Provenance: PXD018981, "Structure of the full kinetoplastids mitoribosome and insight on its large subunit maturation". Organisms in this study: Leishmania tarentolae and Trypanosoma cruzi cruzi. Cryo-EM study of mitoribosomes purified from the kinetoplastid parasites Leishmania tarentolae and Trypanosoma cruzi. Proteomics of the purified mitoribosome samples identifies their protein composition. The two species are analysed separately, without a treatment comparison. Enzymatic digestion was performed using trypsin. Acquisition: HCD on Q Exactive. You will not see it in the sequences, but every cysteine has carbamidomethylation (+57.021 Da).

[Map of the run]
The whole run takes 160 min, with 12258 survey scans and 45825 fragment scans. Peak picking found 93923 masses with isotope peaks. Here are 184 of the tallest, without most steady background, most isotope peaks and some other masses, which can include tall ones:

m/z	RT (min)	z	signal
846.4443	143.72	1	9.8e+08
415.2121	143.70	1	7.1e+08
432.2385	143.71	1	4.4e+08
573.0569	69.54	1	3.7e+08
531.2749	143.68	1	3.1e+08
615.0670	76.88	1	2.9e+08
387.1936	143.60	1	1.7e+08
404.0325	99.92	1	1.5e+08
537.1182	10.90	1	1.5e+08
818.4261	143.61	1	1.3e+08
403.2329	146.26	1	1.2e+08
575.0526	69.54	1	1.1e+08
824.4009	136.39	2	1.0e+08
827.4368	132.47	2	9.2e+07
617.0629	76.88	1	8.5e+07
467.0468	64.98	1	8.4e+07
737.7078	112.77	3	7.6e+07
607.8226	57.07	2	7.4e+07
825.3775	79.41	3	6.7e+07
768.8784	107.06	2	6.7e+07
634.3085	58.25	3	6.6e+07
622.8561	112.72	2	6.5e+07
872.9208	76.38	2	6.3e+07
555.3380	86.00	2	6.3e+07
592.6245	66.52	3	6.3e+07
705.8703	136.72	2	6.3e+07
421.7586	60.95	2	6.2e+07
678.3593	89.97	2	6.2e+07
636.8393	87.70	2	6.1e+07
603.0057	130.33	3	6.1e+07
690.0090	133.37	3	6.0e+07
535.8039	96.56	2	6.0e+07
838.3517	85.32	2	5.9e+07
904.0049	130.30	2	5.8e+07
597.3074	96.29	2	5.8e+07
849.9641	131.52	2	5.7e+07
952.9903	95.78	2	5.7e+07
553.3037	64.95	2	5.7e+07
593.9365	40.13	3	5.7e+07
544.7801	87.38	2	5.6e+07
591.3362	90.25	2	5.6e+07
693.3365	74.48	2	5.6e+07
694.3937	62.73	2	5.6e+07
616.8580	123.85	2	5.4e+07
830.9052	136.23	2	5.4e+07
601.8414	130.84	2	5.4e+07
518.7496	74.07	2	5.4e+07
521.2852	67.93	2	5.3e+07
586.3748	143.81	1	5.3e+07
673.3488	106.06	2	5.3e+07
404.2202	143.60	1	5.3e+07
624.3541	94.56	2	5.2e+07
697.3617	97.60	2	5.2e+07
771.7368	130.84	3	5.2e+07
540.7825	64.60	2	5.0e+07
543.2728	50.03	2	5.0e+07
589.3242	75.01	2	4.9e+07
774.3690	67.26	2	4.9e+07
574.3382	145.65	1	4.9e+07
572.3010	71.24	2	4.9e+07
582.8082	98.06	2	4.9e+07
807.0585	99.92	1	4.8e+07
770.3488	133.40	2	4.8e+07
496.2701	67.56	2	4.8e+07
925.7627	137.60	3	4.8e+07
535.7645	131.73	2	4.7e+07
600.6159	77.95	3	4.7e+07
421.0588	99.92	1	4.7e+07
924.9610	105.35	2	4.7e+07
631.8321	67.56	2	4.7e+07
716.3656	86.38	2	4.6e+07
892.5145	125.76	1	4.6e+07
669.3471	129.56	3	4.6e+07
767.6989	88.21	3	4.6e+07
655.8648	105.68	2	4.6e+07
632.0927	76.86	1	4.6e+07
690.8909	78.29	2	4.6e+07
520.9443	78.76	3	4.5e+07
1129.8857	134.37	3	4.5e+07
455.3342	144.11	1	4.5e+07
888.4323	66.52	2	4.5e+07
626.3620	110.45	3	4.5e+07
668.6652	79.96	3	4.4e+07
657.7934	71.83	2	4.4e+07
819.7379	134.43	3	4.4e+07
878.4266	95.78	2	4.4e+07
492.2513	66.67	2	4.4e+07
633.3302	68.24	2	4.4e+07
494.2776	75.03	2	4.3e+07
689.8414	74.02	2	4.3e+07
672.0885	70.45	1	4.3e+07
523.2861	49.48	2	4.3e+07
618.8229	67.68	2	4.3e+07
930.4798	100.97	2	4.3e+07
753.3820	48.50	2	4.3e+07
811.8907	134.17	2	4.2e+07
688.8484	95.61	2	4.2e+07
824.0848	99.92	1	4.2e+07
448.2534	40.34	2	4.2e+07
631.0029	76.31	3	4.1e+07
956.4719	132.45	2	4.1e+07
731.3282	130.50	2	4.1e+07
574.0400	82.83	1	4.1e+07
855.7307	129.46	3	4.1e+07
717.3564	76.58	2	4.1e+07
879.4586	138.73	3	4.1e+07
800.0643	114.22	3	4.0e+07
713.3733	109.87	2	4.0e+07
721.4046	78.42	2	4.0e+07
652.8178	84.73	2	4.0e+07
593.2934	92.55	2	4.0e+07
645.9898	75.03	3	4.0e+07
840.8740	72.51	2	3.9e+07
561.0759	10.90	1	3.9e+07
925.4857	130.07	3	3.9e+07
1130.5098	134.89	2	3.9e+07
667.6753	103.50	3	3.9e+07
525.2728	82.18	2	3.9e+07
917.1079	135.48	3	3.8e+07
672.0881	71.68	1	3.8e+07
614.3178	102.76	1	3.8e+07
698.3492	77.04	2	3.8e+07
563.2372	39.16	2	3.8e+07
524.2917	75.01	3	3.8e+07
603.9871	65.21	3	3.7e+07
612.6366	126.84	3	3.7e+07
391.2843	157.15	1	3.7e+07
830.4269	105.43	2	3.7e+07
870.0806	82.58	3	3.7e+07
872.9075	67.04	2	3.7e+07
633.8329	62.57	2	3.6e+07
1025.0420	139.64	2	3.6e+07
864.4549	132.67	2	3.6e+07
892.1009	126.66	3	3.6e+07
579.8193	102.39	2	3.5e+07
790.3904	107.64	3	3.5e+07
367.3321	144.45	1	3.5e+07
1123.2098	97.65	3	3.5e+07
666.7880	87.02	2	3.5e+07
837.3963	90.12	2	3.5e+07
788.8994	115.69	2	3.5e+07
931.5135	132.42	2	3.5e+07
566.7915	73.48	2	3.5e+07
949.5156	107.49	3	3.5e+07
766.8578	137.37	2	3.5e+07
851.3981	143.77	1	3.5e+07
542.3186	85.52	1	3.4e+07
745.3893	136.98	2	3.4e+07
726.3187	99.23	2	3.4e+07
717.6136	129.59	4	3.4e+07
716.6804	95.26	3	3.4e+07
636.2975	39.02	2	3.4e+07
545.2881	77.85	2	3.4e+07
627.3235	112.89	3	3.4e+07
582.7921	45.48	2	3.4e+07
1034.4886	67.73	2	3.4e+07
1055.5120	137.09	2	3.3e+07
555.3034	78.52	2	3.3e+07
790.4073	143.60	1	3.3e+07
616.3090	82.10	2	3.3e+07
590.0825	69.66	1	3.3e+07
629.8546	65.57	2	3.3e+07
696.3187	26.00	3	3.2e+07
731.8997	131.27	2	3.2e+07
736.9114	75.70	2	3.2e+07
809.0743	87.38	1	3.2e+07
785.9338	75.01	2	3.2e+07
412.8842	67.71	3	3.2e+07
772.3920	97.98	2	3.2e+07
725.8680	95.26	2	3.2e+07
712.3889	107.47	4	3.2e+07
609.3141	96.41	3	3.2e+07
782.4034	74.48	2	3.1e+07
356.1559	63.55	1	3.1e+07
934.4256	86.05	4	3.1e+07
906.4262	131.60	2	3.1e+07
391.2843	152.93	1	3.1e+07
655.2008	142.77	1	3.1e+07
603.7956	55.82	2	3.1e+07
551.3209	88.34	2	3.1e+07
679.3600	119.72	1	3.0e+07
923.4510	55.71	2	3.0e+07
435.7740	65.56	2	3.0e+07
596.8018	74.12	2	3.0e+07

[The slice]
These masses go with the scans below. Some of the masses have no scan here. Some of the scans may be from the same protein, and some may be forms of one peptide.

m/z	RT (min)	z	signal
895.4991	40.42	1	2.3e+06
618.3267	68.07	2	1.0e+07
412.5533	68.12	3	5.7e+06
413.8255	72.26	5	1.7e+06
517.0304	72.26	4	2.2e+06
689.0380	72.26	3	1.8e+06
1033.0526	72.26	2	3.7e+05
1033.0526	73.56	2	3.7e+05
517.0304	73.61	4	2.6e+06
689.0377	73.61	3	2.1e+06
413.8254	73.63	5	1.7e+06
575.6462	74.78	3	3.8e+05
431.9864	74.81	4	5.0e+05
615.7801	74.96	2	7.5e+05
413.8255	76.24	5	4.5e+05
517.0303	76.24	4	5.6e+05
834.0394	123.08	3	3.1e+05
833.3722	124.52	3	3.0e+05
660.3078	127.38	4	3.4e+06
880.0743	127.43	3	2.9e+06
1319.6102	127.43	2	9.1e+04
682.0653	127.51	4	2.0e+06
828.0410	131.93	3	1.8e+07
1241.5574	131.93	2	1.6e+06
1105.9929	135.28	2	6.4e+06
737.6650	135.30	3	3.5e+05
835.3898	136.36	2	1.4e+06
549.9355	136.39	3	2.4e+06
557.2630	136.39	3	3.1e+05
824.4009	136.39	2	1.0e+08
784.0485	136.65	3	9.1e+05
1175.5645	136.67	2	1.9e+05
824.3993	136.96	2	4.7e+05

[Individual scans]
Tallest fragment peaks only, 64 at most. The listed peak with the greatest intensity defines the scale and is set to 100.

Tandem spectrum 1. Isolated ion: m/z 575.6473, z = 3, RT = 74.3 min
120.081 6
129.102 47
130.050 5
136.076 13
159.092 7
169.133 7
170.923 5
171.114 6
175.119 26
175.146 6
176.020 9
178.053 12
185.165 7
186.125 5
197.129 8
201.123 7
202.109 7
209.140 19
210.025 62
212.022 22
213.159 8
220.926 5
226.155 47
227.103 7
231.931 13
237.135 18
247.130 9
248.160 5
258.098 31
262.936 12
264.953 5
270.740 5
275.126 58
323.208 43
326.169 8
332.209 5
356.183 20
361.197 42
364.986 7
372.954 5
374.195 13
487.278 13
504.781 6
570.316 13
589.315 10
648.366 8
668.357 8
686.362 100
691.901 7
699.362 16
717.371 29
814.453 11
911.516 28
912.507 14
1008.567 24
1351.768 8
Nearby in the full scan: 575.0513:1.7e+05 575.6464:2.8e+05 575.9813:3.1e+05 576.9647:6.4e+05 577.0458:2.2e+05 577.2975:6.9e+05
Ion assignments: 159.09 Imm-W | 169.13 PV-CO internal | 175.12 y1 | 185.17 VL-CO internal | 197.13 PV internal | 209.14 HV-CO internal | 213.16 VL internal | 226.16 PK internal | 227.10 EP internal | 237.14 HV internal | 247.13 a2 | 275.13 b2 | 323.21 PPK internal | 326.17 PVE internal | 356.18 b3-H2O | 361.20 y2 | 374.20 b3 | 487.28 b4 | 504.78 y8(2+) | 570.32 b5-H2O | 589.32 y4 | 668.36 y5-H2O | 686.36 y5 | 699.36 b6-H2O | 717.37 b6 | 814.45 y6 | 911.52 y7 | 1008.57 y8
Putative peptide: HHVLTEPPKPVEWR [very strong]
Protein: Chromosome passenger complex (CPC) protein INCENP N terminal (LtaPh_3539500, A0A640KUY9)

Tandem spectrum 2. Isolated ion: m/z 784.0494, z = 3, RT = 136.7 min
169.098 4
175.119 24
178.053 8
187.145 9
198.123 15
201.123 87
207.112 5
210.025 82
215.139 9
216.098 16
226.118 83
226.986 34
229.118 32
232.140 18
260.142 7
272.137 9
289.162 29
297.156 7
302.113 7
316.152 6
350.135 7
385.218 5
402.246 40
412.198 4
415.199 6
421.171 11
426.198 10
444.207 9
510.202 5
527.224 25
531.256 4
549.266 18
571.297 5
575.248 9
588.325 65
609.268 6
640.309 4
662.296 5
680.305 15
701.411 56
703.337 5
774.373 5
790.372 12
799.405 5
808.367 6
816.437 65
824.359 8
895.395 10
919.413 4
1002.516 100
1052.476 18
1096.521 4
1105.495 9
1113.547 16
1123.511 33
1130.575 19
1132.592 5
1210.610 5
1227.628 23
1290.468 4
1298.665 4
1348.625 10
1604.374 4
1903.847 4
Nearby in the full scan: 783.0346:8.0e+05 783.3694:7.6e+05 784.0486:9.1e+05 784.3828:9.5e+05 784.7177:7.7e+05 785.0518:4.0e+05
Ion assignments: 169.10 AP internal | 175.12 y1 | 198.12 PQ-CO internal | 201.12 a2 | 216.10 SQ internal | 226.12 PQ internal | 229.12 b2 | 260.14 MK internal | 272.14 y2-NH3 | 289.16 y2 | 297.16 APQ internal | 302.11 WD internal | 316.15 b3 | 350.14 SFD internal | 385.22 y3-NH3 | 402.25 y3 | 412.20 PQW internal | 415.20 WDL internal | 421.17 SFDA internal | 426.20 b4-H2O | 444.21 b4 | 527.22 PQWD internal | 571.30 y4-NH3 | 575.25 b5 | 588.33 y4 | 640.31 PQWDL internal | 701.41 y5 | 703.34 b6 | 790.37 b7 | 799.41 y6-NH3 | 816.44 y6 | 1002.52 y7 | 1052.48 b9 | 1105.50 b10-H2O | 1113.55 y8-NH3 | 1123.51 b10 | 1130.58 y8 | 1210.61 y9-NH3 | 1227.63 y9 | 1298.67 y10 | 1348.63 b12
Putative peptide: DLSQMKSFDAPQWDLWLNR [very strong]
Protein: Chromosome passenger complex (CPC) protein INCENP N terminal (LtaPh_3539500, A0A640KUY9)

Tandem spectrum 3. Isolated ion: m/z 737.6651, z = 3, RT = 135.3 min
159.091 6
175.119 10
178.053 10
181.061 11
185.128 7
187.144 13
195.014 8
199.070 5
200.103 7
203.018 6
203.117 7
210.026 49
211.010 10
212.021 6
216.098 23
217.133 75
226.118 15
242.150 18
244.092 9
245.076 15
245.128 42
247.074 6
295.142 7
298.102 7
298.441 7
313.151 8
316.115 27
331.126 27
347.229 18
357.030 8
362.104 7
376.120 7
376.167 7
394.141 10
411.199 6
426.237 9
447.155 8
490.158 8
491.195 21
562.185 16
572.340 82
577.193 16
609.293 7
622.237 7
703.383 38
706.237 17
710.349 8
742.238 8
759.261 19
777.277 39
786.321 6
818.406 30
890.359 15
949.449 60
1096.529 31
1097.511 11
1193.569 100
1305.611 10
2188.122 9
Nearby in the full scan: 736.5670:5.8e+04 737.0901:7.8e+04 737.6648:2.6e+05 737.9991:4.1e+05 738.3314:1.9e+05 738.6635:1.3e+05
Ion assignments: 185.13 AL internal | 199.07 b2-NH3 | 216.10 b2 | 217.13 PF-CO internal | 226.12 QP internal | 242.15 LQ internal | 244.09 QD internal | 245.08 DE internal | 245.13 PF internal | 247.07 DM internal | 295.14 PQS-H2O internal | 298.10 DEA-H2O internal | 313.15 PQS internal | 316.12 DEA internal | 331.13 b3 | 347.23 y3 | 362.10 DMD internal | 376.12 MDE internal | 376.17 PFM internal | 394.14 FMD internal | 426.24 PQSL internal | 447.16 MDEA internal | 490.16 QDMD internal | 491.20 PFMD internal | 572.34 y5 | 577.19 b5 | 622.24 PFMDM internal | 703.38 y6 | 706.24 b6 | 759.26 b7-H2O | 777.28 b7 | 818.41 y7 | 890.36 b8 | 949.45 y8 | 1096.53 y9 | 1193.57 y10
Putative peptide: SQDMDEALQPFMDMPQSLK [very strong]
Protein: Chromosome passenger complex (CPC) protein INCENP N terminal (LtaPh_3539500, A0A640KUY9)

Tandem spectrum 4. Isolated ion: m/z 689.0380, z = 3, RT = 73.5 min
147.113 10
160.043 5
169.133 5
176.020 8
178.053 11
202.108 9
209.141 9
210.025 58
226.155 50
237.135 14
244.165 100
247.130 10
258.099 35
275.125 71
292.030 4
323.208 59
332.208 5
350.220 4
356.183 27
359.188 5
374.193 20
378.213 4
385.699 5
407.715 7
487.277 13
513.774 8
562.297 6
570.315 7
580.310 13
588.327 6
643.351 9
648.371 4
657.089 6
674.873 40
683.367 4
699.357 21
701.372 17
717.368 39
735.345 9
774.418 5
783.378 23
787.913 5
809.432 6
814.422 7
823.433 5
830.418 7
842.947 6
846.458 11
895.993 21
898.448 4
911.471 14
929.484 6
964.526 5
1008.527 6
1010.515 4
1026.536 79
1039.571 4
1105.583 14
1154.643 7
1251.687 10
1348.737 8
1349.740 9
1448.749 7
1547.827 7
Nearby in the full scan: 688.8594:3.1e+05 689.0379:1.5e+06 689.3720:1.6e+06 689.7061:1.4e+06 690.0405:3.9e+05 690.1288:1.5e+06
Compared with scan 1, the neutral mass is about 340.17 Da heavier. Recurring here: scan 1's b2, b3, b4 and b6. Moved by the same mass: scan 1's y2 to 701.37 (y5 here), y4 to 929.48 (y7 here), y5 to 1026.54 (y8 here), y6 to 1154.64 (y9 here), y7 to 1251.69 (y10 here).
Ion assignments: 147.11 y1 | 209.14 HV-CO internal | 226.16 y2-H2O | 237.14 HV internal | 244.17 y2 | 247.13 a2 | 275.13 b2 | 323.21 PPK internal | 350.22 HVL internal | 356.18 b3-H2O | 359.19 y3 | 374.19 b3 | 407.72 b7(2+) | 487.28 b4 | 513.77 y8(2+) | 570.32 b5-H2O | 588.33 b5 | 643.35 y16(3+) | 648.37 PPKPVE internal | 674.87 y11(2+) | 683.37 prec-NH3(3+) | 699.36 b6-H2O | 701.37 y5 | 717.37 b6 | 783.38 PVEWRD internal | 814.42 b7 | 830.42 y6 | 846.46 y14(2+) | 895.99 y15(2+) | 911.47 b8 | 929.48 y7 | 964.53 y16(2+) | 1008.53 y8-H2O | 1026.54 y8 | 1039.57 b9 | 1154.64 y9 | 1251.69 y10 | 1348.74 y11 | 1349.74 y11+i
Putative peptide: HHVLTEPPKPVEWRDPK [very strong]
Protein: Chromosome passenger complex (CPC) protein INCENP N terminal (LtaPh_3539500, A0A640KUY9)

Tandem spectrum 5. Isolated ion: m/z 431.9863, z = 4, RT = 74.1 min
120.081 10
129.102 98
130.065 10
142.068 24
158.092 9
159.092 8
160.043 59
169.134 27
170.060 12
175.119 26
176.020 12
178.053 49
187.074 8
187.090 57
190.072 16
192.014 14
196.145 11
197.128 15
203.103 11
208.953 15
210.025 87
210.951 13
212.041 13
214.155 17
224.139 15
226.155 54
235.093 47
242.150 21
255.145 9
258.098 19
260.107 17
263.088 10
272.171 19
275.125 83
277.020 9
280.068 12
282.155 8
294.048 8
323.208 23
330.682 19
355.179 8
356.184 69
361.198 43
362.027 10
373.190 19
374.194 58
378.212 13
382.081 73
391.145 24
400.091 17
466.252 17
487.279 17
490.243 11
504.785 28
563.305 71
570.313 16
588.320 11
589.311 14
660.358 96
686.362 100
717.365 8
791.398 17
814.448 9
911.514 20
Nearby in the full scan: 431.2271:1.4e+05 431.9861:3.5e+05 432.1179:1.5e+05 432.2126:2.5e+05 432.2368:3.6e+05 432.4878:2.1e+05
The same neutral mass as scan 1, in a different charge state and at about the same time. Shared peaks include that scan's b6, y1, y2, y4, y5, y6, y7 and y8(2+).
Ion assignments: 158.09 y1-NH3 | 159.09 Imm-W | 175.12 y1 | 275.13 b2 | 323.21 PPK internal | 356.18 b3-H2O | 361.20 y2 | 374.19 b3 | 487.28 b4 | 490.24 y3 | 504.79 y8(2+) | 570.31 b5-H2O | 588.32 b5 | 589.31 y4 | 686.36 y5 | 717.37 b6 | 814.45 y6 | 911.51 y7
Putative peptide: HHVLTEPPKPVEWR [very strong]
Protein: Chromosome passenger complex (CPC) protein INCENP N terminal (LtaPh_3539500, A0A640KUY9)
Likely co-fragmented peptide: MMQLMPPGHPR, charge 3, m/z 432.21; its peaks: 263.09 b2 | 272.17 y2 | 391.15 b3 | 466.25 y4 | 563.31 y5 | 660.36 y6 | 791.40 y7

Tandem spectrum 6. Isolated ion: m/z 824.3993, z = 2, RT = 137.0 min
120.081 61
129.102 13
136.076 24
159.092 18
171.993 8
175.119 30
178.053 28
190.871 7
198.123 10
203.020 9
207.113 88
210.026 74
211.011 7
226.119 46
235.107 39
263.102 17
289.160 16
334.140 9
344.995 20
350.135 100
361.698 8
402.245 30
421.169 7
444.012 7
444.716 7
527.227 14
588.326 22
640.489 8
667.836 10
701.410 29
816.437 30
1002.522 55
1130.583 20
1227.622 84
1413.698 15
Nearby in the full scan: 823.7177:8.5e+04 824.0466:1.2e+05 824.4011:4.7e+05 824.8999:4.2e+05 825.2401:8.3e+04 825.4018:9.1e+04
Against scan 2, the neutral mass is about 702.34 Da lighter. Recurring here: that scan's y2, y3, y4, y5, y6, y7, y8 and y9. Moved by the same mass: that scan's b9 to 350.14 (b3 here), b10 to 421.17 (b4 here).
Ion assignments: 120.08 Imm-F | 159.09 Imm-W | 175.12 y1 | 198.12 PQ-CO internal | 207.11 a2 | 226.12 PQ internal | 235.11 b2 | 263.10 FD internal | 289.16 y2 | 334.14 FDA internal | 350.14 b3 | 402.25 y3 | 421.17 b4 | 527.23 PQWD internal | 588.33 y4 | 701.41 y5 | 816.44 y6 | 1002.52 y7 | 1130.58 y8 | 1227.62 y9 | 1413.70 y11
Putative peptide: SFDAPQWDLWLNR [very strong]
Protein: Chromosome passenger complex (CPC) protein INCENP N terminal (LtaPh_3539500, A0A640KUY9)

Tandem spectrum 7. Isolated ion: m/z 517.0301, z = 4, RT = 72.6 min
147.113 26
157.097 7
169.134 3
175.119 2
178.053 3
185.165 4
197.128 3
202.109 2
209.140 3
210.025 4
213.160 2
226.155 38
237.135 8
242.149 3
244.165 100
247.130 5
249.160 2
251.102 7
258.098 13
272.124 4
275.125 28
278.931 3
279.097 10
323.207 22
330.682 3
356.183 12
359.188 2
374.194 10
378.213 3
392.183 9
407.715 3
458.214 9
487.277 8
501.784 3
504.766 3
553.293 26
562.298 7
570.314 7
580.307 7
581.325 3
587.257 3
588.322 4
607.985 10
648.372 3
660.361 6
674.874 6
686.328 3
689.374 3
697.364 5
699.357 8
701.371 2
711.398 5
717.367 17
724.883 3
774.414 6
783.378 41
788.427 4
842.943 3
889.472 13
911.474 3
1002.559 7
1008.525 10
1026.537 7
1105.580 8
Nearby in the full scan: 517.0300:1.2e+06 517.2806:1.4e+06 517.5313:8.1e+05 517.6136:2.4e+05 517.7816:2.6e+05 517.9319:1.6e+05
Same neutral mass as scan 4, in a different charge state. Recurring here: that scan's b6, b7(2+), b8, y1, y2, y5, y8 and y11(2+).
Ion assignments: 147.11 y1 | 169.13 PV-CO internal | 185.17 VL-CO internal | 197.13 PV internal | 209.14 HV-CO internal | 213.16 VL internal | 226.16 y2-H2O | 237.14 HV internal | 244.17 y2 | 247.13 a2 | 275.13 b2 | 323.21 PPK internal | 356.18 b3-H2O | 374.19 b3 | 407.72 b7(2+) | 458.21 WRD internal | 487.28 b4 | 504.77 y8-H2O(2+) | 570.31 b5-H2O | 587.26 EWRD internal | 588.32 b5 | 607.99 b15(3+) | 648.37 PPKPVE internal | 674.87 y11(2+) | 689.37 a6 | 699.36 b6-H2O | 701.37 y5 | 717.37 b6 | 783.38 PVEWRD internal | 911.47 b8 | 1008.53 y8-H2O | 1026.54 y8
Putative peptide: HHVLTEPPKPVEWRDPK [very strong]
Protein: Chromosome passenger complex (CPC) protein INCENP N terminal (LtaPh_3539500, A0A640KUY9)

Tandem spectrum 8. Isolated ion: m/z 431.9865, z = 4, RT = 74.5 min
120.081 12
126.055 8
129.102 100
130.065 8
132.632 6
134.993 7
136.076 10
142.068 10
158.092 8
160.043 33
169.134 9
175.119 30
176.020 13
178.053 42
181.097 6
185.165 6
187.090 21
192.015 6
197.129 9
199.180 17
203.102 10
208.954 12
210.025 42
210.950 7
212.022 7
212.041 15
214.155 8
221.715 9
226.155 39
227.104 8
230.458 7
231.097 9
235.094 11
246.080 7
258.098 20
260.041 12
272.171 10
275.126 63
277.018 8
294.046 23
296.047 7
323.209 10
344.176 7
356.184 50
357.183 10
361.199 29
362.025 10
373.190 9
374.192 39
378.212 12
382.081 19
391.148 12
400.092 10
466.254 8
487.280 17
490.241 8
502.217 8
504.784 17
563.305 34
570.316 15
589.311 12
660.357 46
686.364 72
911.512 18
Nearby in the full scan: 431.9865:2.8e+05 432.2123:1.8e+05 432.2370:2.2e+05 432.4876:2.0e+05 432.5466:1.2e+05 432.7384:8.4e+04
The same precursor as scan 5 and at about the same time. Recurring here: scan 5's b4, y1, y2, y3, y4, y5, y7 and y8(2+).
Ion assignments: 158.09 y1-NH3 | 175.12 y1 | 275.13 b2 | 323.21 PPK internal | 344.18 y2-NH3 | 356.18 b3-H2O | 361.20 y2 | 374.19 b3 | 487.28 b4 | 490.24 y3 | 504.78 y8(2+) | 570.32 b5-H2O | 589.31 y4 | 686.36 y5 | 911.51 y7
Putative peptide: HHVLTEPPKPVEWR [very strong]
Protein: Chromosome passenger complex (CPC) protein INCENP N terminal (LtaPh_3539500, A0A640KUY9)
Likely co-fragmented peptide: MMQLMPPGHPR, charge 3, m/z 432.21; its peaks: 272.17 y2 | 391.15 b3 | 466.25 y4 | 563.31 y5 | 660.36 y6

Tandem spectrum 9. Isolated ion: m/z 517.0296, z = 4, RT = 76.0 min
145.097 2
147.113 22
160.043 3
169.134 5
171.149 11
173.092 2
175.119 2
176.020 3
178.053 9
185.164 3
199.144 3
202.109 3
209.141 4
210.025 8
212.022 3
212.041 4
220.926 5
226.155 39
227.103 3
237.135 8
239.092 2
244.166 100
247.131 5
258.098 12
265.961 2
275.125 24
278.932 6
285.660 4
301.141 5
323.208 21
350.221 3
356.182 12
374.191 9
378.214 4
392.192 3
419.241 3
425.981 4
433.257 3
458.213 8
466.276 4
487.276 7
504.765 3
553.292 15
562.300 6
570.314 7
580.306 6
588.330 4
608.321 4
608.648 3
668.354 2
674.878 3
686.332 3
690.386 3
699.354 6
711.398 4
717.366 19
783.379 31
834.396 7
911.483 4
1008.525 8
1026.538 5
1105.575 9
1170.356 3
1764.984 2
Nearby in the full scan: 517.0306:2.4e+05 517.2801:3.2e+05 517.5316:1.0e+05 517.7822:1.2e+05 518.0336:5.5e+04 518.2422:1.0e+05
Same precursor as scan 7, but 3 min later. Recurring here: scan 7's b4, b5, b6, b8, y1, y2, y8 and y11(2+).
Ion assignments: 147.11 y1 | 209.14 HV-CO internal | 226.16 y2-H2O | 227.10 EP internal | 237.14 HV internal | 244.17 y2 | 247.13 a2 | 275.13 b2 | 285.66 b5-H2O(2+) | 323.21 PPK internal | 350.22 HVL internal | 356.18 b3-H2O | 374.19 b3 | 458.21 WRD internal | 487.28 b4 | 504.77 y8-H2O(2+) | 570.31 b5-H2O | 588.33 b5 | 668.35 PVEWR internal | 674.88 y11(2+) | 699.35 b6-H2O | 717.37 b6 | 783.38 PVEWRD internal | 911.48 b8 | 1008.53 y8-H2O | 1026.54 y8
Putative peptide: HHVLTEPPKPVEWRDPK [very strong]
Protein: Chromosome passenger complex (CPC) protein INCENP N terminal (LtaPh_3539500, A0A640KUY9)

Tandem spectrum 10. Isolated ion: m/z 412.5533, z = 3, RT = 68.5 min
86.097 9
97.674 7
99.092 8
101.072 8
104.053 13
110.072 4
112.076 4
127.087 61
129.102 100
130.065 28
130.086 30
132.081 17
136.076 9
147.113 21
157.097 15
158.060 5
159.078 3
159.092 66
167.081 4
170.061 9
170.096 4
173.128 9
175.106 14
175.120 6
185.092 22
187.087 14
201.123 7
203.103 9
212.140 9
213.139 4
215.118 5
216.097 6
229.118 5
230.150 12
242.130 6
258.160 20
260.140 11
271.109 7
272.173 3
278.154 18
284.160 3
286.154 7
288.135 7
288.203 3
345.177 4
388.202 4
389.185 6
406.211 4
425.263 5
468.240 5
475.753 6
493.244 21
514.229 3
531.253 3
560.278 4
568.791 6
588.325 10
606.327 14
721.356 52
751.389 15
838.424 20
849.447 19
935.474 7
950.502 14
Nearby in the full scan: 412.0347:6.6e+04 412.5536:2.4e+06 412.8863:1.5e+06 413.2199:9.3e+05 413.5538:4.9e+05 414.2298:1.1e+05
Ion assignments: 86.10 Imm-L/I | 101.07 Imm-Q | 104.05 Imm-M | 129.10 y1-H2O | 130.09 y1-NH3 | 147.11 y1 | 159.09 Imm-W | 258.16 a2 | 278.15 y2 | 286.15 b2 | 345.18 TKD internal | 388.20 y3-H2O | 389.19 y3-NH3 | 406.21 y3 | 475.75 y8(2+) | 493.24 y4 | 531.25 WTKD internal | 560.28 y9-NH3(2+) | 568.79 y9(2+) | 588.33 y5-H2O | 606.33 y5 | 721.36 y6 | 849.45 y7 | 950.50 y8
Putative peptide: VWTKDLSQMK [very strong]
Protein: Chromosome passenger complex (CPC) protein INCENP N terminal (LtaPh_3539500, A0A640KUY9)
Likely co-fragmented peptide: TTVPSYYHIR, charge 3, m/z 412.88; its peaks: 175.12 y1 | 203.10 b2 | 288.20 y2 | 425.26 y3 | 751.39 y5 | 838.42 y6 | 935.47 y7

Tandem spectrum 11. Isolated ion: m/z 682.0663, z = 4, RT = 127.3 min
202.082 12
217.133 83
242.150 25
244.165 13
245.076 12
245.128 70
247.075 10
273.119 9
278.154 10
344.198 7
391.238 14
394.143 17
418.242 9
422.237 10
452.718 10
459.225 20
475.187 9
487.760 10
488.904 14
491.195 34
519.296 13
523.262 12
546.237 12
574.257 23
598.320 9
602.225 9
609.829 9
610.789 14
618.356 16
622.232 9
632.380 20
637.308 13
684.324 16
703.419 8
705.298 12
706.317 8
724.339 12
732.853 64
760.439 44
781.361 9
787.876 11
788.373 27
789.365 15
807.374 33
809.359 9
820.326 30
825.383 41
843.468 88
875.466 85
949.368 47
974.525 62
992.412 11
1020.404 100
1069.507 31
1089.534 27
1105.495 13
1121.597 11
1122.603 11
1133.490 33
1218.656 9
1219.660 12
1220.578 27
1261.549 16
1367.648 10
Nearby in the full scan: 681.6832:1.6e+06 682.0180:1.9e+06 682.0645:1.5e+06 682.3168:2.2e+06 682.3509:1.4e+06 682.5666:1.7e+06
Ion assignments: 217.13 PF-CO internal | 242.15 LQ internal | 245.08 DE internal | 245.13 PF internal | 247.08 DM internal | 273.12 y2-NH3 | 394.14 FMD internal | 418.24 y3 | 422.24 y7(2+) | 475.19 b8(2+) | 487.76 y8(2+) | 488.90 y12(3+) | 491.20 PFMD internal | 574.26 b5 | 610.79 y10(2+) | 618.36 y5 | 622.23 PFMDM internal | 684.32 y11(2+) | 705.30 b6 | 724.34 y12-NH3(2+) | 732.85 y12(2+) | 787.88 y13-H2O(2+) | 788.37 y13-NH3(2+) | 820.33 b7 | 843.47 y7 | 949.37 b8 | 992.41 a9 | 1020.40 b9 | 1089.53 y9 | 1105.50 a10 | 1133.49 b10 | 1220.58 y10 | 1261.55 b11 | 1367.65 y11
Putative peptide: SRSQDMDEALQPFMDMPQSLKDR [very strong]
Protein: Chromosome passenger complex (CPC) protein INCENP N terminal (LtaPh_3539500, A0A640KUY9)

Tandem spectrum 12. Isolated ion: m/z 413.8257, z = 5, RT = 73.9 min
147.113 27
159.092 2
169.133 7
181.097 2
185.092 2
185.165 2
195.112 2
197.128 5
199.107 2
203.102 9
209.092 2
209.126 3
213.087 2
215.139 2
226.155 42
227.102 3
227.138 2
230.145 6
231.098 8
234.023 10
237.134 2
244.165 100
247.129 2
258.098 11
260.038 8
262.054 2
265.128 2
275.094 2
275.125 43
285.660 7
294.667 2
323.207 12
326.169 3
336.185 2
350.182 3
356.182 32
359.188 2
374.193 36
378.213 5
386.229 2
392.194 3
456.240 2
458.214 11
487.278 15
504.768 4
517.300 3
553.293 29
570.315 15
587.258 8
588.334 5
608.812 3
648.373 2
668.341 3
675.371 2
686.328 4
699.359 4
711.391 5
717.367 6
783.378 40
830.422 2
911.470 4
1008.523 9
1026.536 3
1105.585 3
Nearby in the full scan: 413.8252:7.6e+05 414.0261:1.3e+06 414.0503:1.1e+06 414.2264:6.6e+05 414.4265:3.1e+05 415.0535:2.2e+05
Same neutral mass as scan 4, at another charge and at about the same time. The peaks in common include that scan's b4, b6, b8, y1, y2, y3, y6 and y8.
Ion assignments: 147.11 y1 | 159.09 Imm-W | 169.13 PV-CO internal | 185.09 DP-CO internal | 195.11 PP internal | 197.13 PV internal | 199.11 EP-CO internal | 203.10 TE-CO internal | 209.09 EP-H2O internal | 213.09 DP internal | 215.14 LT internal | 226.16 y2-H2O | 227.10 EP internal | 227.14 y2-NH3 | 231.10 TE internal | 237.13 HV internal | 244.17 y2 | 247.13 a2 | 275.13 b2 | 285.66 b5-H2O(2+) | 294.67 b5(2+) | 323.21 PPK internal | 326.17 PVE internal | 350.18 b6-H2O(2+) | 356.18 b3-H2O | 359.19 y3 | 374.19 b3 | 456.24 b8(2+) | 458.21 WRD internal | 487.28 b4 | 504.77 y8-H2O(2+) | 570.32 b5-H2O | 587.26 EWRD internal | 648.37 PPKPVE internal | 699.36 b6-H2O | 717.37 b6 | 783.38 PVEWRD internal | 830.42 y6 | 911.47 b8 | 1008.52 y8-H2O | 1026.54 y8
Putative peptide: HHVLTEPPKPVEWRDPK [very strong]
Protein: Chromosome passenger complex (CPC) protein INCENP N terminal (LtaPh_3539500, A0A640KUY9)

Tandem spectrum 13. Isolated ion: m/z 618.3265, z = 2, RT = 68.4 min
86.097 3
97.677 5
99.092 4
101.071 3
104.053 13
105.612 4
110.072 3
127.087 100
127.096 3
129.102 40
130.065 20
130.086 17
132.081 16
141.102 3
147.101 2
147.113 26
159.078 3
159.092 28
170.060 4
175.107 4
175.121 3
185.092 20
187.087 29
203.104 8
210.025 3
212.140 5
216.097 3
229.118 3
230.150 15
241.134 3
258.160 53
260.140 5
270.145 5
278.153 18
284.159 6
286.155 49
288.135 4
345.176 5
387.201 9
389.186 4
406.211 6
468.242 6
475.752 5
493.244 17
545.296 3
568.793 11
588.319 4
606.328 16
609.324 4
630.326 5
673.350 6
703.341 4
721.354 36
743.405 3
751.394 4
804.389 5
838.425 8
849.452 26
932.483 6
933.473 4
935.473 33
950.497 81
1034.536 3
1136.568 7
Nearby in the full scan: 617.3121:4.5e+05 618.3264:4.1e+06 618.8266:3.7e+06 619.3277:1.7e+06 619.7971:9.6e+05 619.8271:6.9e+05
Same neutral mass as scan 10, in a different charge state and at about the same time. Recurring here: that scan's y3, y4, y5, y6, y7, y8, y8(2+) and y9(2+).
Ion assignments: 86.10 Imm-L/I | 101.07 Imm-Q | 104.05 Imm-M | 129.10 y1-H2O | 130.09 y1-NH3 | 147.11 y1 | 159.09 Imm-W | 212.14 TK-H2O internal | 216.10 SQ internal | 229.12 DL internal | 230.15 TK internal | 258.16 a2 | 260.14 y2-H2O | 278.15 y2 | 286.16 b2 | 288.14 WT internal | 345.18 TKD internal | 387.20 b3 | 389.19 y3-NH3 | 406.21 y3 | 475.75 y8(2+) | 493.24 y4 | 568.79 y9(2+) | 588.32 y5-H2O | 606.33 y5 | 609.32 prec-H2O(2+) | 630.33 b5 | 703.34 y6-H2O | 721.35 y6 | 743.41 b6 | 849.45 y7 | 932.48 y8-H2O | 933.47 y8-NH3 | 950.50 y8 | 1136.57 y9
Putative peptide: VWTKDLSQMK [very strong]
Protein: Chromosome passenger complex (CPC) protein INCENP N terminal (LtaPh_3539500, A0A640KUY9)

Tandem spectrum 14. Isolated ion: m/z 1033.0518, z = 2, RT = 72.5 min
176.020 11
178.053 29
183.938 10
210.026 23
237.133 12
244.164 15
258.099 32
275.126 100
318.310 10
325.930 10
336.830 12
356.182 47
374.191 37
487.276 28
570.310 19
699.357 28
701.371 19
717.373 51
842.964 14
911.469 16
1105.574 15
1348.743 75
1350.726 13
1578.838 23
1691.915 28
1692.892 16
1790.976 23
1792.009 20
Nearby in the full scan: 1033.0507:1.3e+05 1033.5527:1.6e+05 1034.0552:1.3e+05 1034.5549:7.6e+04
The same neutral mass as scan 9, at another charge, but 4 min earlier. Recurring here: scan 9's b2, b3, b4, b6, b8 and y2.
Ion assignments: 237.13 HV internal | 244.16 y2 | 275.13 b2 | 356.18 b3-H2O | 374.19 b3 | 487.28 b4 | 570.31 b5-H2O | 699.36 b6-H2O | 701.37 y5 | 717.37 b6 | 911.47 b8 | 1348.74 y11 | 1578.84 y13 | 1691.92 y14 | 1790.98 y15
Putative peptide: HHVLTEPPKPVEWRDPK [strong]
Protein: Chromosome passenger complex (CPC) protein INCENP N terminal (LtaPh_3539500, A0A640KUY9)

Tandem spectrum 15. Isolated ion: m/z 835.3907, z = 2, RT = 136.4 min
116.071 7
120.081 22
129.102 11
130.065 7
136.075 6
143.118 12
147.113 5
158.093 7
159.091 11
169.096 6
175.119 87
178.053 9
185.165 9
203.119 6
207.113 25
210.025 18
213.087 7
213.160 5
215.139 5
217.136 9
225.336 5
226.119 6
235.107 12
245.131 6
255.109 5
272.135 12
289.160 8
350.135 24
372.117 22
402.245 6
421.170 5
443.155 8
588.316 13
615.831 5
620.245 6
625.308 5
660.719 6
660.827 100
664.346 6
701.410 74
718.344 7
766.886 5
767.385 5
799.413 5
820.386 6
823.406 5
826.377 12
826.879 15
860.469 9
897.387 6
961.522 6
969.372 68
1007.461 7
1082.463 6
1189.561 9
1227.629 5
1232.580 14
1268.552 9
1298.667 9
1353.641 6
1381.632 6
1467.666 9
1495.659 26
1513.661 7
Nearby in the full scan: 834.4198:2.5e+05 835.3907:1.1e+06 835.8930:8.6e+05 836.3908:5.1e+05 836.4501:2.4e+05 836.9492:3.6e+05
Relative to scan 6, the neutral mass is about 21.98 Da heavier. The peaks in common include that scan's b2, y1, y2, y3, y4, y5 and y9. Moved by the same mass: that scan's b3 to 372.12, b4 to 443.16.
Ion assignments: 120.08 Imm-F | 158.09 y1-NH3 | 159.09 Imm-W | 169.10 AP internal | 175.12 y1 | 207.11 a2 | 226.12 PQ internal | 235.11 b2 | 272.14 y2-NH3 | 289.16 y2 | 372.12 b3 | 402.25 y3 | 443.16 b4 | 588.32 y4 | 701.41 y5 | 718.34 y11(2+) | 799.41 y6-NH3 | 826.38 prec-H2O(2+) | 826.88 prec-NH3(2+) | 969.37 b8 | 1082.46 b9 | 1227.63 y9 | 1268.55 b10 | 1298.67 y10 | 1381.63 b11 | 1467.67 a12 | 1495.66 b12
Putative peptide: SFDAPQWDLWLNR + a sodium ion in place of a proton (+21.982 Da) (site open) [strong]
Protein: Chromosome passenger complex (CPC) protein INCENP N terminal (LtaPh_3539500, A0A640KUY9)

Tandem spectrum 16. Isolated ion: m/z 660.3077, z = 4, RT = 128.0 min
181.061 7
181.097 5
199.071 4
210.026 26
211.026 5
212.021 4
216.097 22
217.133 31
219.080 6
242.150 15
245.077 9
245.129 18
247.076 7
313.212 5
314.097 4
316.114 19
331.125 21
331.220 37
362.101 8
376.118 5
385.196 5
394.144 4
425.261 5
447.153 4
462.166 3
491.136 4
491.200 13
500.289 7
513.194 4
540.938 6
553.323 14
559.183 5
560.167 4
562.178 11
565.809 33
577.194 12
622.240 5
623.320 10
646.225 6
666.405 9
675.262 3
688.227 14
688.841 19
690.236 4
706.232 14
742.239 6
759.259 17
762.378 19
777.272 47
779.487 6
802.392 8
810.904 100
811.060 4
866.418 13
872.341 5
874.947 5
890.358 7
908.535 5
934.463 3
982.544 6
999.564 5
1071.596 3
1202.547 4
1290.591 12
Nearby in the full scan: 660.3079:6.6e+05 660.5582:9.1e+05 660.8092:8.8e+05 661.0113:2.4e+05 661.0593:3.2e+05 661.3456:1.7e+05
Relative to scan 3, the neutral mass is about 427.23 Da heavier. Recurring here: that scan's b2, b3, b5, b6, b7 and b8. Shifted by that mass: that scan's y5 to 999.56 (y8 here).
Ion assignments: 199.07 b2-NH3 | 216.10 b2 | 217.13 PF-CO internal | 219.08 DM-CO internal | 242.15 LQ internal | 245.08 DE internal | 245.13 PF internal | 247.08 DM internal | 313.21 y2-H2O | 314.10 b3-NH3 | 316.11 DEA internal | 331.13 b3 | 331.22 y2 | 362.10 DMD internal | 376.12 MDE internal | 394.14 FMD internal | 447.15 MDEA internal | 462.17 b4 | 491.20 PFMD internal | 500.29 y8(2+) | 540.94 y13(3+) | 559.18 b5-H2O | 560.17 b5-NH3 | 565.81 y9(2+) | 577.19 b5 | 622.24 PFMDM internal | 623.32 y10(2+) | 688.23 b6-H2O | 688.84 y11(2+) | 706.23 b6 | 759.26 b7-H2O | 762.38 y12(2+) | 777.27 b7 | 802.39 y13-NH3(2+) | 810.90 y13(2+) | 866.42 y14-NH3(2+) | 872.34 b8-H2O | 890.36 b8 | 982.54 y8-NH3 | 999.56 y8
Putative peptide: SQDMDEALQPFMDMPQSLKDRR [very strong]
Protein: Chromosome passenger complex (CPC) protein INCENP N terminal (LtaPh_3539500, A0A640KUY9)

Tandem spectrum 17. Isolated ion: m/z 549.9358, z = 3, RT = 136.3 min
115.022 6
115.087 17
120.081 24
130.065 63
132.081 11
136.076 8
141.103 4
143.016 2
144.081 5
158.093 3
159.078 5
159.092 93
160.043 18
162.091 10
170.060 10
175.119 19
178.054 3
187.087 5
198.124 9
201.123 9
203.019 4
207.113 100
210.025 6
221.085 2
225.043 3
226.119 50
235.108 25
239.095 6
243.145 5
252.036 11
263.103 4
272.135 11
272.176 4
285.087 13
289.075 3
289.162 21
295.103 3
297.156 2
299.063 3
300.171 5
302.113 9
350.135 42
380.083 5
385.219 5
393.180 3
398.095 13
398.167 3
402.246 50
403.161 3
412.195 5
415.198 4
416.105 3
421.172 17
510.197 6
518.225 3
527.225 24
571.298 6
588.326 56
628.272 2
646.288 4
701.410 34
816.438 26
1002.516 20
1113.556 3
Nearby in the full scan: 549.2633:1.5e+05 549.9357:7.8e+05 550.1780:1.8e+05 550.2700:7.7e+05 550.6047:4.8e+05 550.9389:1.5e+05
Same neutral mass as scan 6, at another charge. Recurring here: scan 6's b4, y1, y2, y3, y4, y5, y6 and y7.
Ion assignments: 120.08 Imm-F | 158.09 y1-NH3 | 159.09 Imm-W | 175.12 y1 | 198.12 PQ-CO internal | 207.11 a2 | 226.12 PQ internal | 235.11 b2 | 263.10 FD internal | 272.14 y2-NH3 | 272.18 LW-CO internal | 289.16 y2 | 297.16 APQ internal | 300.17 LW internal | 302.11 WD internal | 350.14 b3 | 385.22 y3-NH3 | 393.18 a4 | 402.25 y3 | 403.16 b4-H2O | 412.20 PQW internal | 415.20 WDL internal | 421.17 b4 | 518.23 b5 | 527.23 PQWD internal | 571.30 y4-NH3 | 588.33 y4 | 628.27 b6-H2O | 646.29 b6 | 701.41 y5 | 816.44 y6 | 1002.52 y7 | 1113.56 y8-NH3
Putative peptide: SFDAPQWDLWLNR [very strong]
Protein: Chromosome passenger complex (CPC) protein INCENP N terminal (LtaPh_3539500, A0A640KUY9)

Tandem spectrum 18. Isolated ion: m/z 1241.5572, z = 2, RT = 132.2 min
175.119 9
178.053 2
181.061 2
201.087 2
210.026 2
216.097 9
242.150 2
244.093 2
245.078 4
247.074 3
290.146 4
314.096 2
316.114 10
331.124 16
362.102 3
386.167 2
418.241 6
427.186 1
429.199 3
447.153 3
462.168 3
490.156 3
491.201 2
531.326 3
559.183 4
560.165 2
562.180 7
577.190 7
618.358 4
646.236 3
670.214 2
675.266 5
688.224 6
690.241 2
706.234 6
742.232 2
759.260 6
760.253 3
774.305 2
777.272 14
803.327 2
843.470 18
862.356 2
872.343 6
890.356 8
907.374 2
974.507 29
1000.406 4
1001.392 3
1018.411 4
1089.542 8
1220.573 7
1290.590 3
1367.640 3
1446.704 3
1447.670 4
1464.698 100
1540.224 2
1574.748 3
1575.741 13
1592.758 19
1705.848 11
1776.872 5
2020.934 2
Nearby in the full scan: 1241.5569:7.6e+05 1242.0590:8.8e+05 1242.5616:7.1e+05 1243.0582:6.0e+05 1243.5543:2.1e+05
Against scan 16, this peptide measures about 156.10 Da lighter. Shared peaks include scan 16's b2, b3, b4, b5, b6, b7 and b8. Shifted by that mass: that scan's y2 to 175.12 (y1 here), y8 to 843.47 (y7 here).
Ion assignments: 175.12 y1 | 201.09 EA internal | 216.10 b2 | 242.15 LQ internal | 244.09 QD internal | 245.08 DE internal | 247.07 DM internal | 290.15 y2 | 314.10 b3-NH3 | 316.11 DEA internal | 331.12 b3 | 362.10 DMD internal | 418.24 y3 | 429.20 DEAL internal | 447.15 MDEA internal | 462.17 b4 | 490.16 QDMD internal | 531.33 y4 | 559.18 b5-H2O | 560.17 b5-NH3 | 577.19 b5 | 618.36 y5 | 688.22 b6-H2O | 706.23 b6 | 759.26 b7-H2O | 760.25 b7-NH3 | 777.27 b7 | 843.47 y7 | 862.36 a8 | 872.34 b8-H2O | 890.36 b8 | 974.51 y8 | 1000.41 b9-H2O | 1001.39 b9-NH3 | 1018.41 b9 | 1089.54 y9 | 1220.57 y10 | 1367.64 y11 | 1446.70 y12-H2O | 1447.67 y12-NH3 | 1464.70 y12 | 1574.75 y13-H2O | 1575.74 y13-NH3 | 1592.76 y13 | 1705.85 y14 | 1776.87 y15 | 2020.93 y17
Putative peptide: SQDMDEALQPFMDMPQSLKDR [very strong]
Protein: Chromosome passenger complex (CPC) protein INCENP N terminal (LtaPh_3539500, A0A640KUY9)

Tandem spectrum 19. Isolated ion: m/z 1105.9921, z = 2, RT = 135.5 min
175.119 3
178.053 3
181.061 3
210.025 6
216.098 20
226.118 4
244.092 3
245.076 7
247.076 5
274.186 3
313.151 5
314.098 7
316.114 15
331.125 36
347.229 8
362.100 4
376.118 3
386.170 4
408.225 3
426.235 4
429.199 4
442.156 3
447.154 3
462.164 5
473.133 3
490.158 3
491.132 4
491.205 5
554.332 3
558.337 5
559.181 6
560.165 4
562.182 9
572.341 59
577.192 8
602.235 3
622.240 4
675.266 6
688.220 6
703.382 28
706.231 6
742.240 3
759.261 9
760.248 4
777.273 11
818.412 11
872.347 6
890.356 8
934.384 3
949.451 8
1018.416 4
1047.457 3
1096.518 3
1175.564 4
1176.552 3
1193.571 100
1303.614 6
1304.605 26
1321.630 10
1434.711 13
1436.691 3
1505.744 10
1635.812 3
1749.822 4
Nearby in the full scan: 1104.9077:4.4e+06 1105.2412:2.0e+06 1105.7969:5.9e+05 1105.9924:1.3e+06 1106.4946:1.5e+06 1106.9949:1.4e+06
The same neutral mass as scan 3, at another charge and at about the same time. Recurring here: scan 3's b8, y3, y5, y6, y7, y8, y9 and y10.
Ion assignments: 216.10 b2 | 226.12 QP internal | 244.09 QD internal | 245.08 DE internal | 247.08 DM internal | 313.15 PQS internal | 314.10 b3-NH3 | 316.11 DEA internal | 331.13 b3 | 347.23 y3 | 362.10 DMD internal | 376.12 MDE internal | 426.24 PQSL internal | 429.20 DEAL internal | 447.15 MDEA internal | 462.16 b4 | 490.16 QDMD internal | 554.33 y5-H2O | 559.18 b5-H2O | 560.17 b5-NH3 | 572.34 y5 | 577.19 b5 | 622.24 PFMDM internal | 688.22 b6-H2O | 703.38 y6 | 706.23 b6 | 759.26 b7-H2O | 760.25 b7-NH3 | 777.27 b7 | 818.41 y7 | 872.35 b8-H2O | 890.36 b8 | 949.45 y8 | 1018.42 b9 | 1096.52 y9 | 1175.56 y10-H2O | 1176.55 y10-NH3 | 1193.57 y10 | 1303.61 y11-H2O | 1304.61 y11-NH3 | 1321.63 y11 | 1434.71 y12 | 1505.74 y13 | 1749.82 y15
Putative peptide: SQDMDEALQPFMDMPQSLK [very strong]
Protein: Chromosome passenger complex (CPC) protein INCENP N terminal (LtaPh_3539500, A0A640KUY9)

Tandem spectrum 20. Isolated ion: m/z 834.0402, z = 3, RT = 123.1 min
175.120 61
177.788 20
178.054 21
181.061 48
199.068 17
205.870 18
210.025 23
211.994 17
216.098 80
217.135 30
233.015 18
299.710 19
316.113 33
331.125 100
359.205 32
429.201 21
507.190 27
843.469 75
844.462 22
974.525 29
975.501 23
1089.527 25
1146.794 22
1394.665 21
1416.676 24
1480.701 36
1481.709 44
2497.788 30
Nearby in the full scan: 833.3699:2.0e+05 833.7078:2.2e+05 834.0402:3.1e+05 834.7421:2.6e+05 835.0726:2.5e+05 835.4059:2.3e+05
Ion assignments: 175.12 y1 | 199.07 b2-NH3 | 216.10 b2 | 316.11 DEA internal | 331.13 b3 | 429.20 DEAL internal | 507.19 PFM[Oxidation]D internal | 843.47 y7 | 974.53 y8 | 1089.53 y9 | 1480.70 y12 | 1481.71 y12+i
Putative peptide: SQDMDEALQPFM[Oxidation]DMPQSLKDR as its M+2 isotope [strong]
Protein: Chromosome passenger complex (CPC) protein INCENP N terminal (LtaPh_3539500, A0A640KUY9)

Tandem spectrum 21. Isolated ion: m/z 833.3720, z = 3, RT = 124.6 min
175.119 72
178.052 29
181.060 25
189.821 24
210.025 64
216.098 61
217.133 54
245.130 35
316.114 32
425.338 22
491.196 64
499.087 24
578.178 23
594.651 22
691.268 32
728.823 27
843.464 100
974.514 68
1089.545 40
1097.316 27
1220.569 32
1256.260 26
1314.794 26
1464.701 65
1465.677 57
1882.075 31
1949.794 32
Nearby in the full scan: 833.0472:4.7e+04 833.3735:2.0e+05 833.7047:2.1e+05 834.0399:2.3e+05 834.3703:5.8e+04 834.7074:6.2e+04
Compared with scan 18, this peptide measures about 15.99 Da heavier. The peaks in common include that scan's b2, y1, y7, y8, y9, y10 and y12.
Ion assignments: 175.12 y1 | 216.10 b2 | 217.13 PF-CO internal | 245.13 PF internal | 316.11 DEA internal | 491.20 PFMD internal | 843.46 y7 | 974.51 y8 | 1089.55 y9 | 1220.57 y10 | 1464.70 y12 | 1949.79 b17-H2O
Putative peptide: SQDM[Oxidation]DEALQPFMDMPQSLKDR [strong]
Protein: Chromosome passenger complex (CPC) protein INCENP N terminal (LtaPh_3539500, A0A640KUY9)

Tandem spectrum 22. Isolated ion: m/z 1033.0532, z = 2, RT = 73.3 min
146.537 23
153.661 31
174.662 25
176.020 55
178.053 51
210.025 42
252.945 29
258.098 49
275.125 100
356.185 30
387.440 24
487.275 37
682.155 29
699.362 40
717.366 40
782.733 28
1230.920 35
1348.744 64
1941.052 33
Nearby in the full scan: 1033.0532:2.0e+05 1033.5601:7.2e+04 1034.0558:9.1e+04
The same neutral mass as scan 12, in a different charge state. Recurring here: that scan's b2, b4 and b6.
Ion assignments: 275.13 b2 | 356.19 b3-H2O | 487.28 b4 | 699.36 b6-H2O | 717.37 b6 | 1348.74 y11
Putative peptide: HHVLTEPPKPVEWRDPK [weak]
Protein: Chromosome passenger complex (CPC) protein INCENP N terminal (LtaPh_3539500, A0A640KUY9), if the peptide is right

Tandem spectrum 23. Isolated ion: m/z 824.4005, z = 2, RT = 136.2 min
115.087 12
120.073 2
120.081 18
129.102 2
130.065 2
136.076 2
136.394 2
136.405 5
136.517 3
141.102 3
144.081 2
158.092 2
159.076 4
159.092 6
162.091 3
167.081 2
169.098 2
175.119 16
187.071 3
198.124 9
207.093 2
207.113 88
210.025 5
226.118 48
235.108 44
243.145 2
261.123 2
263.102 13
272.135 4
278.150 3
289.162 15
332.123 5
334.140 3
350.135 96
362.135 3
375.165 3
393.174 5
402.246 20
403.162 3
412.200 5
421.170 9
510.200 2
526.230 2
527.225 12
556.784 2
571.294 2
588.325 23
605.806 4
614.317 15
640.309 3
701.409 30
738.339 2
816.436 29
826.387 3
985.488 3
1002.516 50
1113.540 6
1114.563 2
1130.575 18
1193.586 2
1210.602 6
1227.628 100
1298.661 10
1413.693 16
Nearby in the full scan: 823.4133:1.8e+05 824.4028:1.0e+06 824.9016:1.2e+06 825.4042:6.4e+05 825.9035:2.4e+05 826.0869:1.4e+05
The same neutral mass as scan 17, at another charge and at about the same time. Shared peaks include scan 17's b4, y1, y2, y3, y4, y5, y6 and y7.
Ion assignments: 120.08 Imm-F | 141.10 AP-CO internal | 158.09 y1-NH3 | 159.08 DA-CO internal | 159.09 Imm-W | 169.10 AP internal | 175.12 y1 | 187.07 DA internal | 198.12 PQ-CO internal | 207.11 a2 | 226.12 PQ internal | 235.11 b2 | 263.10 FD internal | 272.14 y2-NH3 | 289.16 y2 | 332.12 b3-H2O | 334.14 FDA internal | 350.14 b3 | 393.17 a4 | 402.25 y3 | 403.16 b4-H2O | 412.20 PQW internal | 421.17 b4 | 527.23 PQWD internal | 556.78 y8-H2O(2+) | 571.29 y4-NH3 | 588.33 y4 | 605.81 y9-NH3(2+) | 614.32 y9(2+) | 640.31 PQWDL internal | 701.41 y5 | 816.44 y6 | 826.39 PQWDLW internal | 985.49 y7-NH3 | 1002.52 y7 | 1113.54 y8-NH3 | 1130.58 y8 | 1210.60 y9-NH3 | 1227.63 y9 | 1298.66 y10 | 1413.69 y11
Putative peptide: SFDAPQWDLWLNR [very strong]
Protein: Chromosome passenger complex (CPC) protein INCENP N terminal (LtaPh_3539500, A0A640KUY9)

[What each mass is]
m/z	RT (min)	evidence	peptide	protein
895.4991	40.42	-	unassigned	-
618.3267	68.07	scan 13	VWTKDLSQMK	Chromosome passenger complex (CPC) protein INCENP N terminal (A0A640KUY9)
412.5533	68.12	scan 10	VWTKDLSQMK	Chromosome passenger complex (CPC) protein INCENP N terminal (A0A640KUY9)
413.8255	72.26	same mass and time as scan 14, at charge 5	HHVLTEPPKPVEWRDPK	Chromosome passenger complex (CPC) protein INCENP N terminal (A0A640KUY9)
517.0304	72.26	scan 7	HHVLTEPPKPVEWRDPK	Chromosome passenger complex (CPC) protein INCENP N terminal (A0A640KUY9)
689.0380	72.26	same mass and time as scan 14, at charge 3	HHVLTEPPKPVEWRDPK	Chromosome passenger complex (CPC) protein INCENP N terminal (A0A640KUY9)
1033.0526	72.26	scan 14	HHVLTEPPKPVEWRDPK	Chromosome passenger complex (CPC) protein INCENP N terminal (A0A640KUY9)
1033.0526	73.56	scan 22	HHVLTEPPKPVEWRDPK (uncertain)	Chromosome passenger complex (CPC) protein INCENP N terminal (A0A640KUY9), if the peptide is right
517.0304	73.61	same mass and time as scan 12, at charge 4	HHVLTEPPKPVEWRDPK	Chromosome passenger complex (CPC) protein INCENP N terminal (A0A640KUY9)
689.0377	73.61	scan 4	HHVLTEPPKPVEWRDPK	Chromosome passenger complex (CPC) protein INCENP N terminal (A0A640KUY9)
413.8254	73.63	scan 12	HHVLTEPPKPVEWRDPK	Chromosome passenger complex (CPC) protein INCENP N terminal (A0A640KUY9)
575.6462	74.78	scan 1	HHVLTEPPKPVEWR	Chromosome passenger complex (CPC) protein INCENP N terminal (A0A640KUY9)
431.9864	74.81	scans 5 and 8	HHVLTEPPKPVEWR	Chromosome passenger complex (CPC) protein INCENP N terminal (A0A640KUY9)
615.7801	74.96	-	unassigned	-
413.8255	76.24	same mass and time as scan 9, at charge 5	HHVLTEPPKPVEWRDPK	Chromosome passenger complex (CPC) protein INCENP N terminal (A0A640KUY9)
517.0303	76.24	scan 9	HHVLTEPPKPVEWRDPK	Chromosome passenger complex (CPC) protein INCENP N terminal (A0A640KUY9)
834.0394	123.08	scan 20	SQDMDEALQPFM[Oxidation]DMPQSLKDR as its M+2 isotope	Chromosome passenger complex (CPC) protein INCENP N terminal (A0A640KUY9)
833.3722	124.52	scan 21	SQDM[Oxidation]DEALQPFMDMPQSLKDR	Chromosome passenger complex (CPC) protein INCENP N terminal (A0A640KUY9)
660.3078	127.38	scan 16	SQDMDEALQPFMDMPQSLKDRR	Chromosome passenger complex (CPC) protein INCENP N terminal (A0A640KUY9)
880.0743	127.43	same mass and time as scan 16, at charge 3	SQDMDEALQPFMDMPQSLKDRR	Chromosome passenger complex (CPC) protein INCENP N terminal (A0A640KUY9)
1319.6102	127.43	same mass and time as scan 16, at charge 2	SQDMDEALQPFMDMPQSLKDRR	Chromosome passenger complex (CPC) protein INCENP N terminal (A0A640KUY9)
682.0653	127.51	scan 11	SRSQDMDEALQPFMDMPQSLKDR	Chromosome passenger complex (CPC) protein INCENP N terminal (A0A640KUY9)
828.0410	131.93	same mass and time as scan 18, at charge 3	SQDMDEALQPFMDMPQSLKDR	Chromosome passenger complex (CPC) protein INCENP N terminal (A0A640KUY9)
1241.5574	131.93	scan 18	SQDMDEALQPFMDMPQSLKDR	Chromosome passenger complex (CPC) protein INCENP N terminal (A0A640KUY9)
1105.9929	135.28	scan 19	SQDMDEALQPFMDMPQSLK	Chromosome passenger complex (CPC) protein INCENP N terminal (A0A640KUY9)
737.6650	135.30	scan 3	SQDMDEALQPFMDMPQSLK	Chromosome passenger complex (CPC) protein INCENP N terminal (A0A640KUY9)
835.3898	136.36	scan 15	SFDAPQWDLWLNR and a sodium ion in place of a proton (+21.982 Da), position not fixed by the fragments	Chromosome passenger complex (CPC) protein INCENP N terminal (A0A640KUY9)
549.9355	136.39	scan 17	SFDAPQWDLWLNR	Chromosome passenger complex (CPC) protein INCENP N terminal (A0A640KUY9)
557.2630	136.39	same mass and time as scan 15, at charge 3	SFDAPQWDLWLNR with a sodium ion in place of a proton (+21.982 Da) (unlocalised)	Chromosome passenger complex (CPC) protein INCENP N terminal (A0A640KUY9)
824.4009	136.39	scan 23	SFDAPQWDLWLNR	Chromosome passenger complex (CPC) protein INCENP N terminal (A0A640KUY9)
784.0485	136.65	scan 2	DLSQMKSFDAPQWDLWLNR	Chromosome passenger complex (CPC) protein INCENP N terminal (A0A640KUY9)
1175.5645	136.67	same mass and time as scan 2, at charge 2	DLSQMKSFDAPQWDLWLNR	Chromosome passenger complex (CPC) protein INCENP N terminal (A0A640KUY9)
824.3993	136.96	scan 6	SFDAPQWDLWLNR	Chromosome passenger complex (CPC) protein INCENP N terminal (A0A640KUY9)

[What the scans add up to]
- Scans 1, 2, 3, 4, 5, 6, 7, 8, 9, 10, 11, 12, 13, 14, 15, 16, 17, 18, 19, 20, 21 and 23: 9 peptides of Chromosome passenger complex (CPC) protein INCENP N terminal (LtaPh_3539500, A0A640KUY9). These scans cover residues 26-89 of its 604 residues. Scan 22 may belong here too.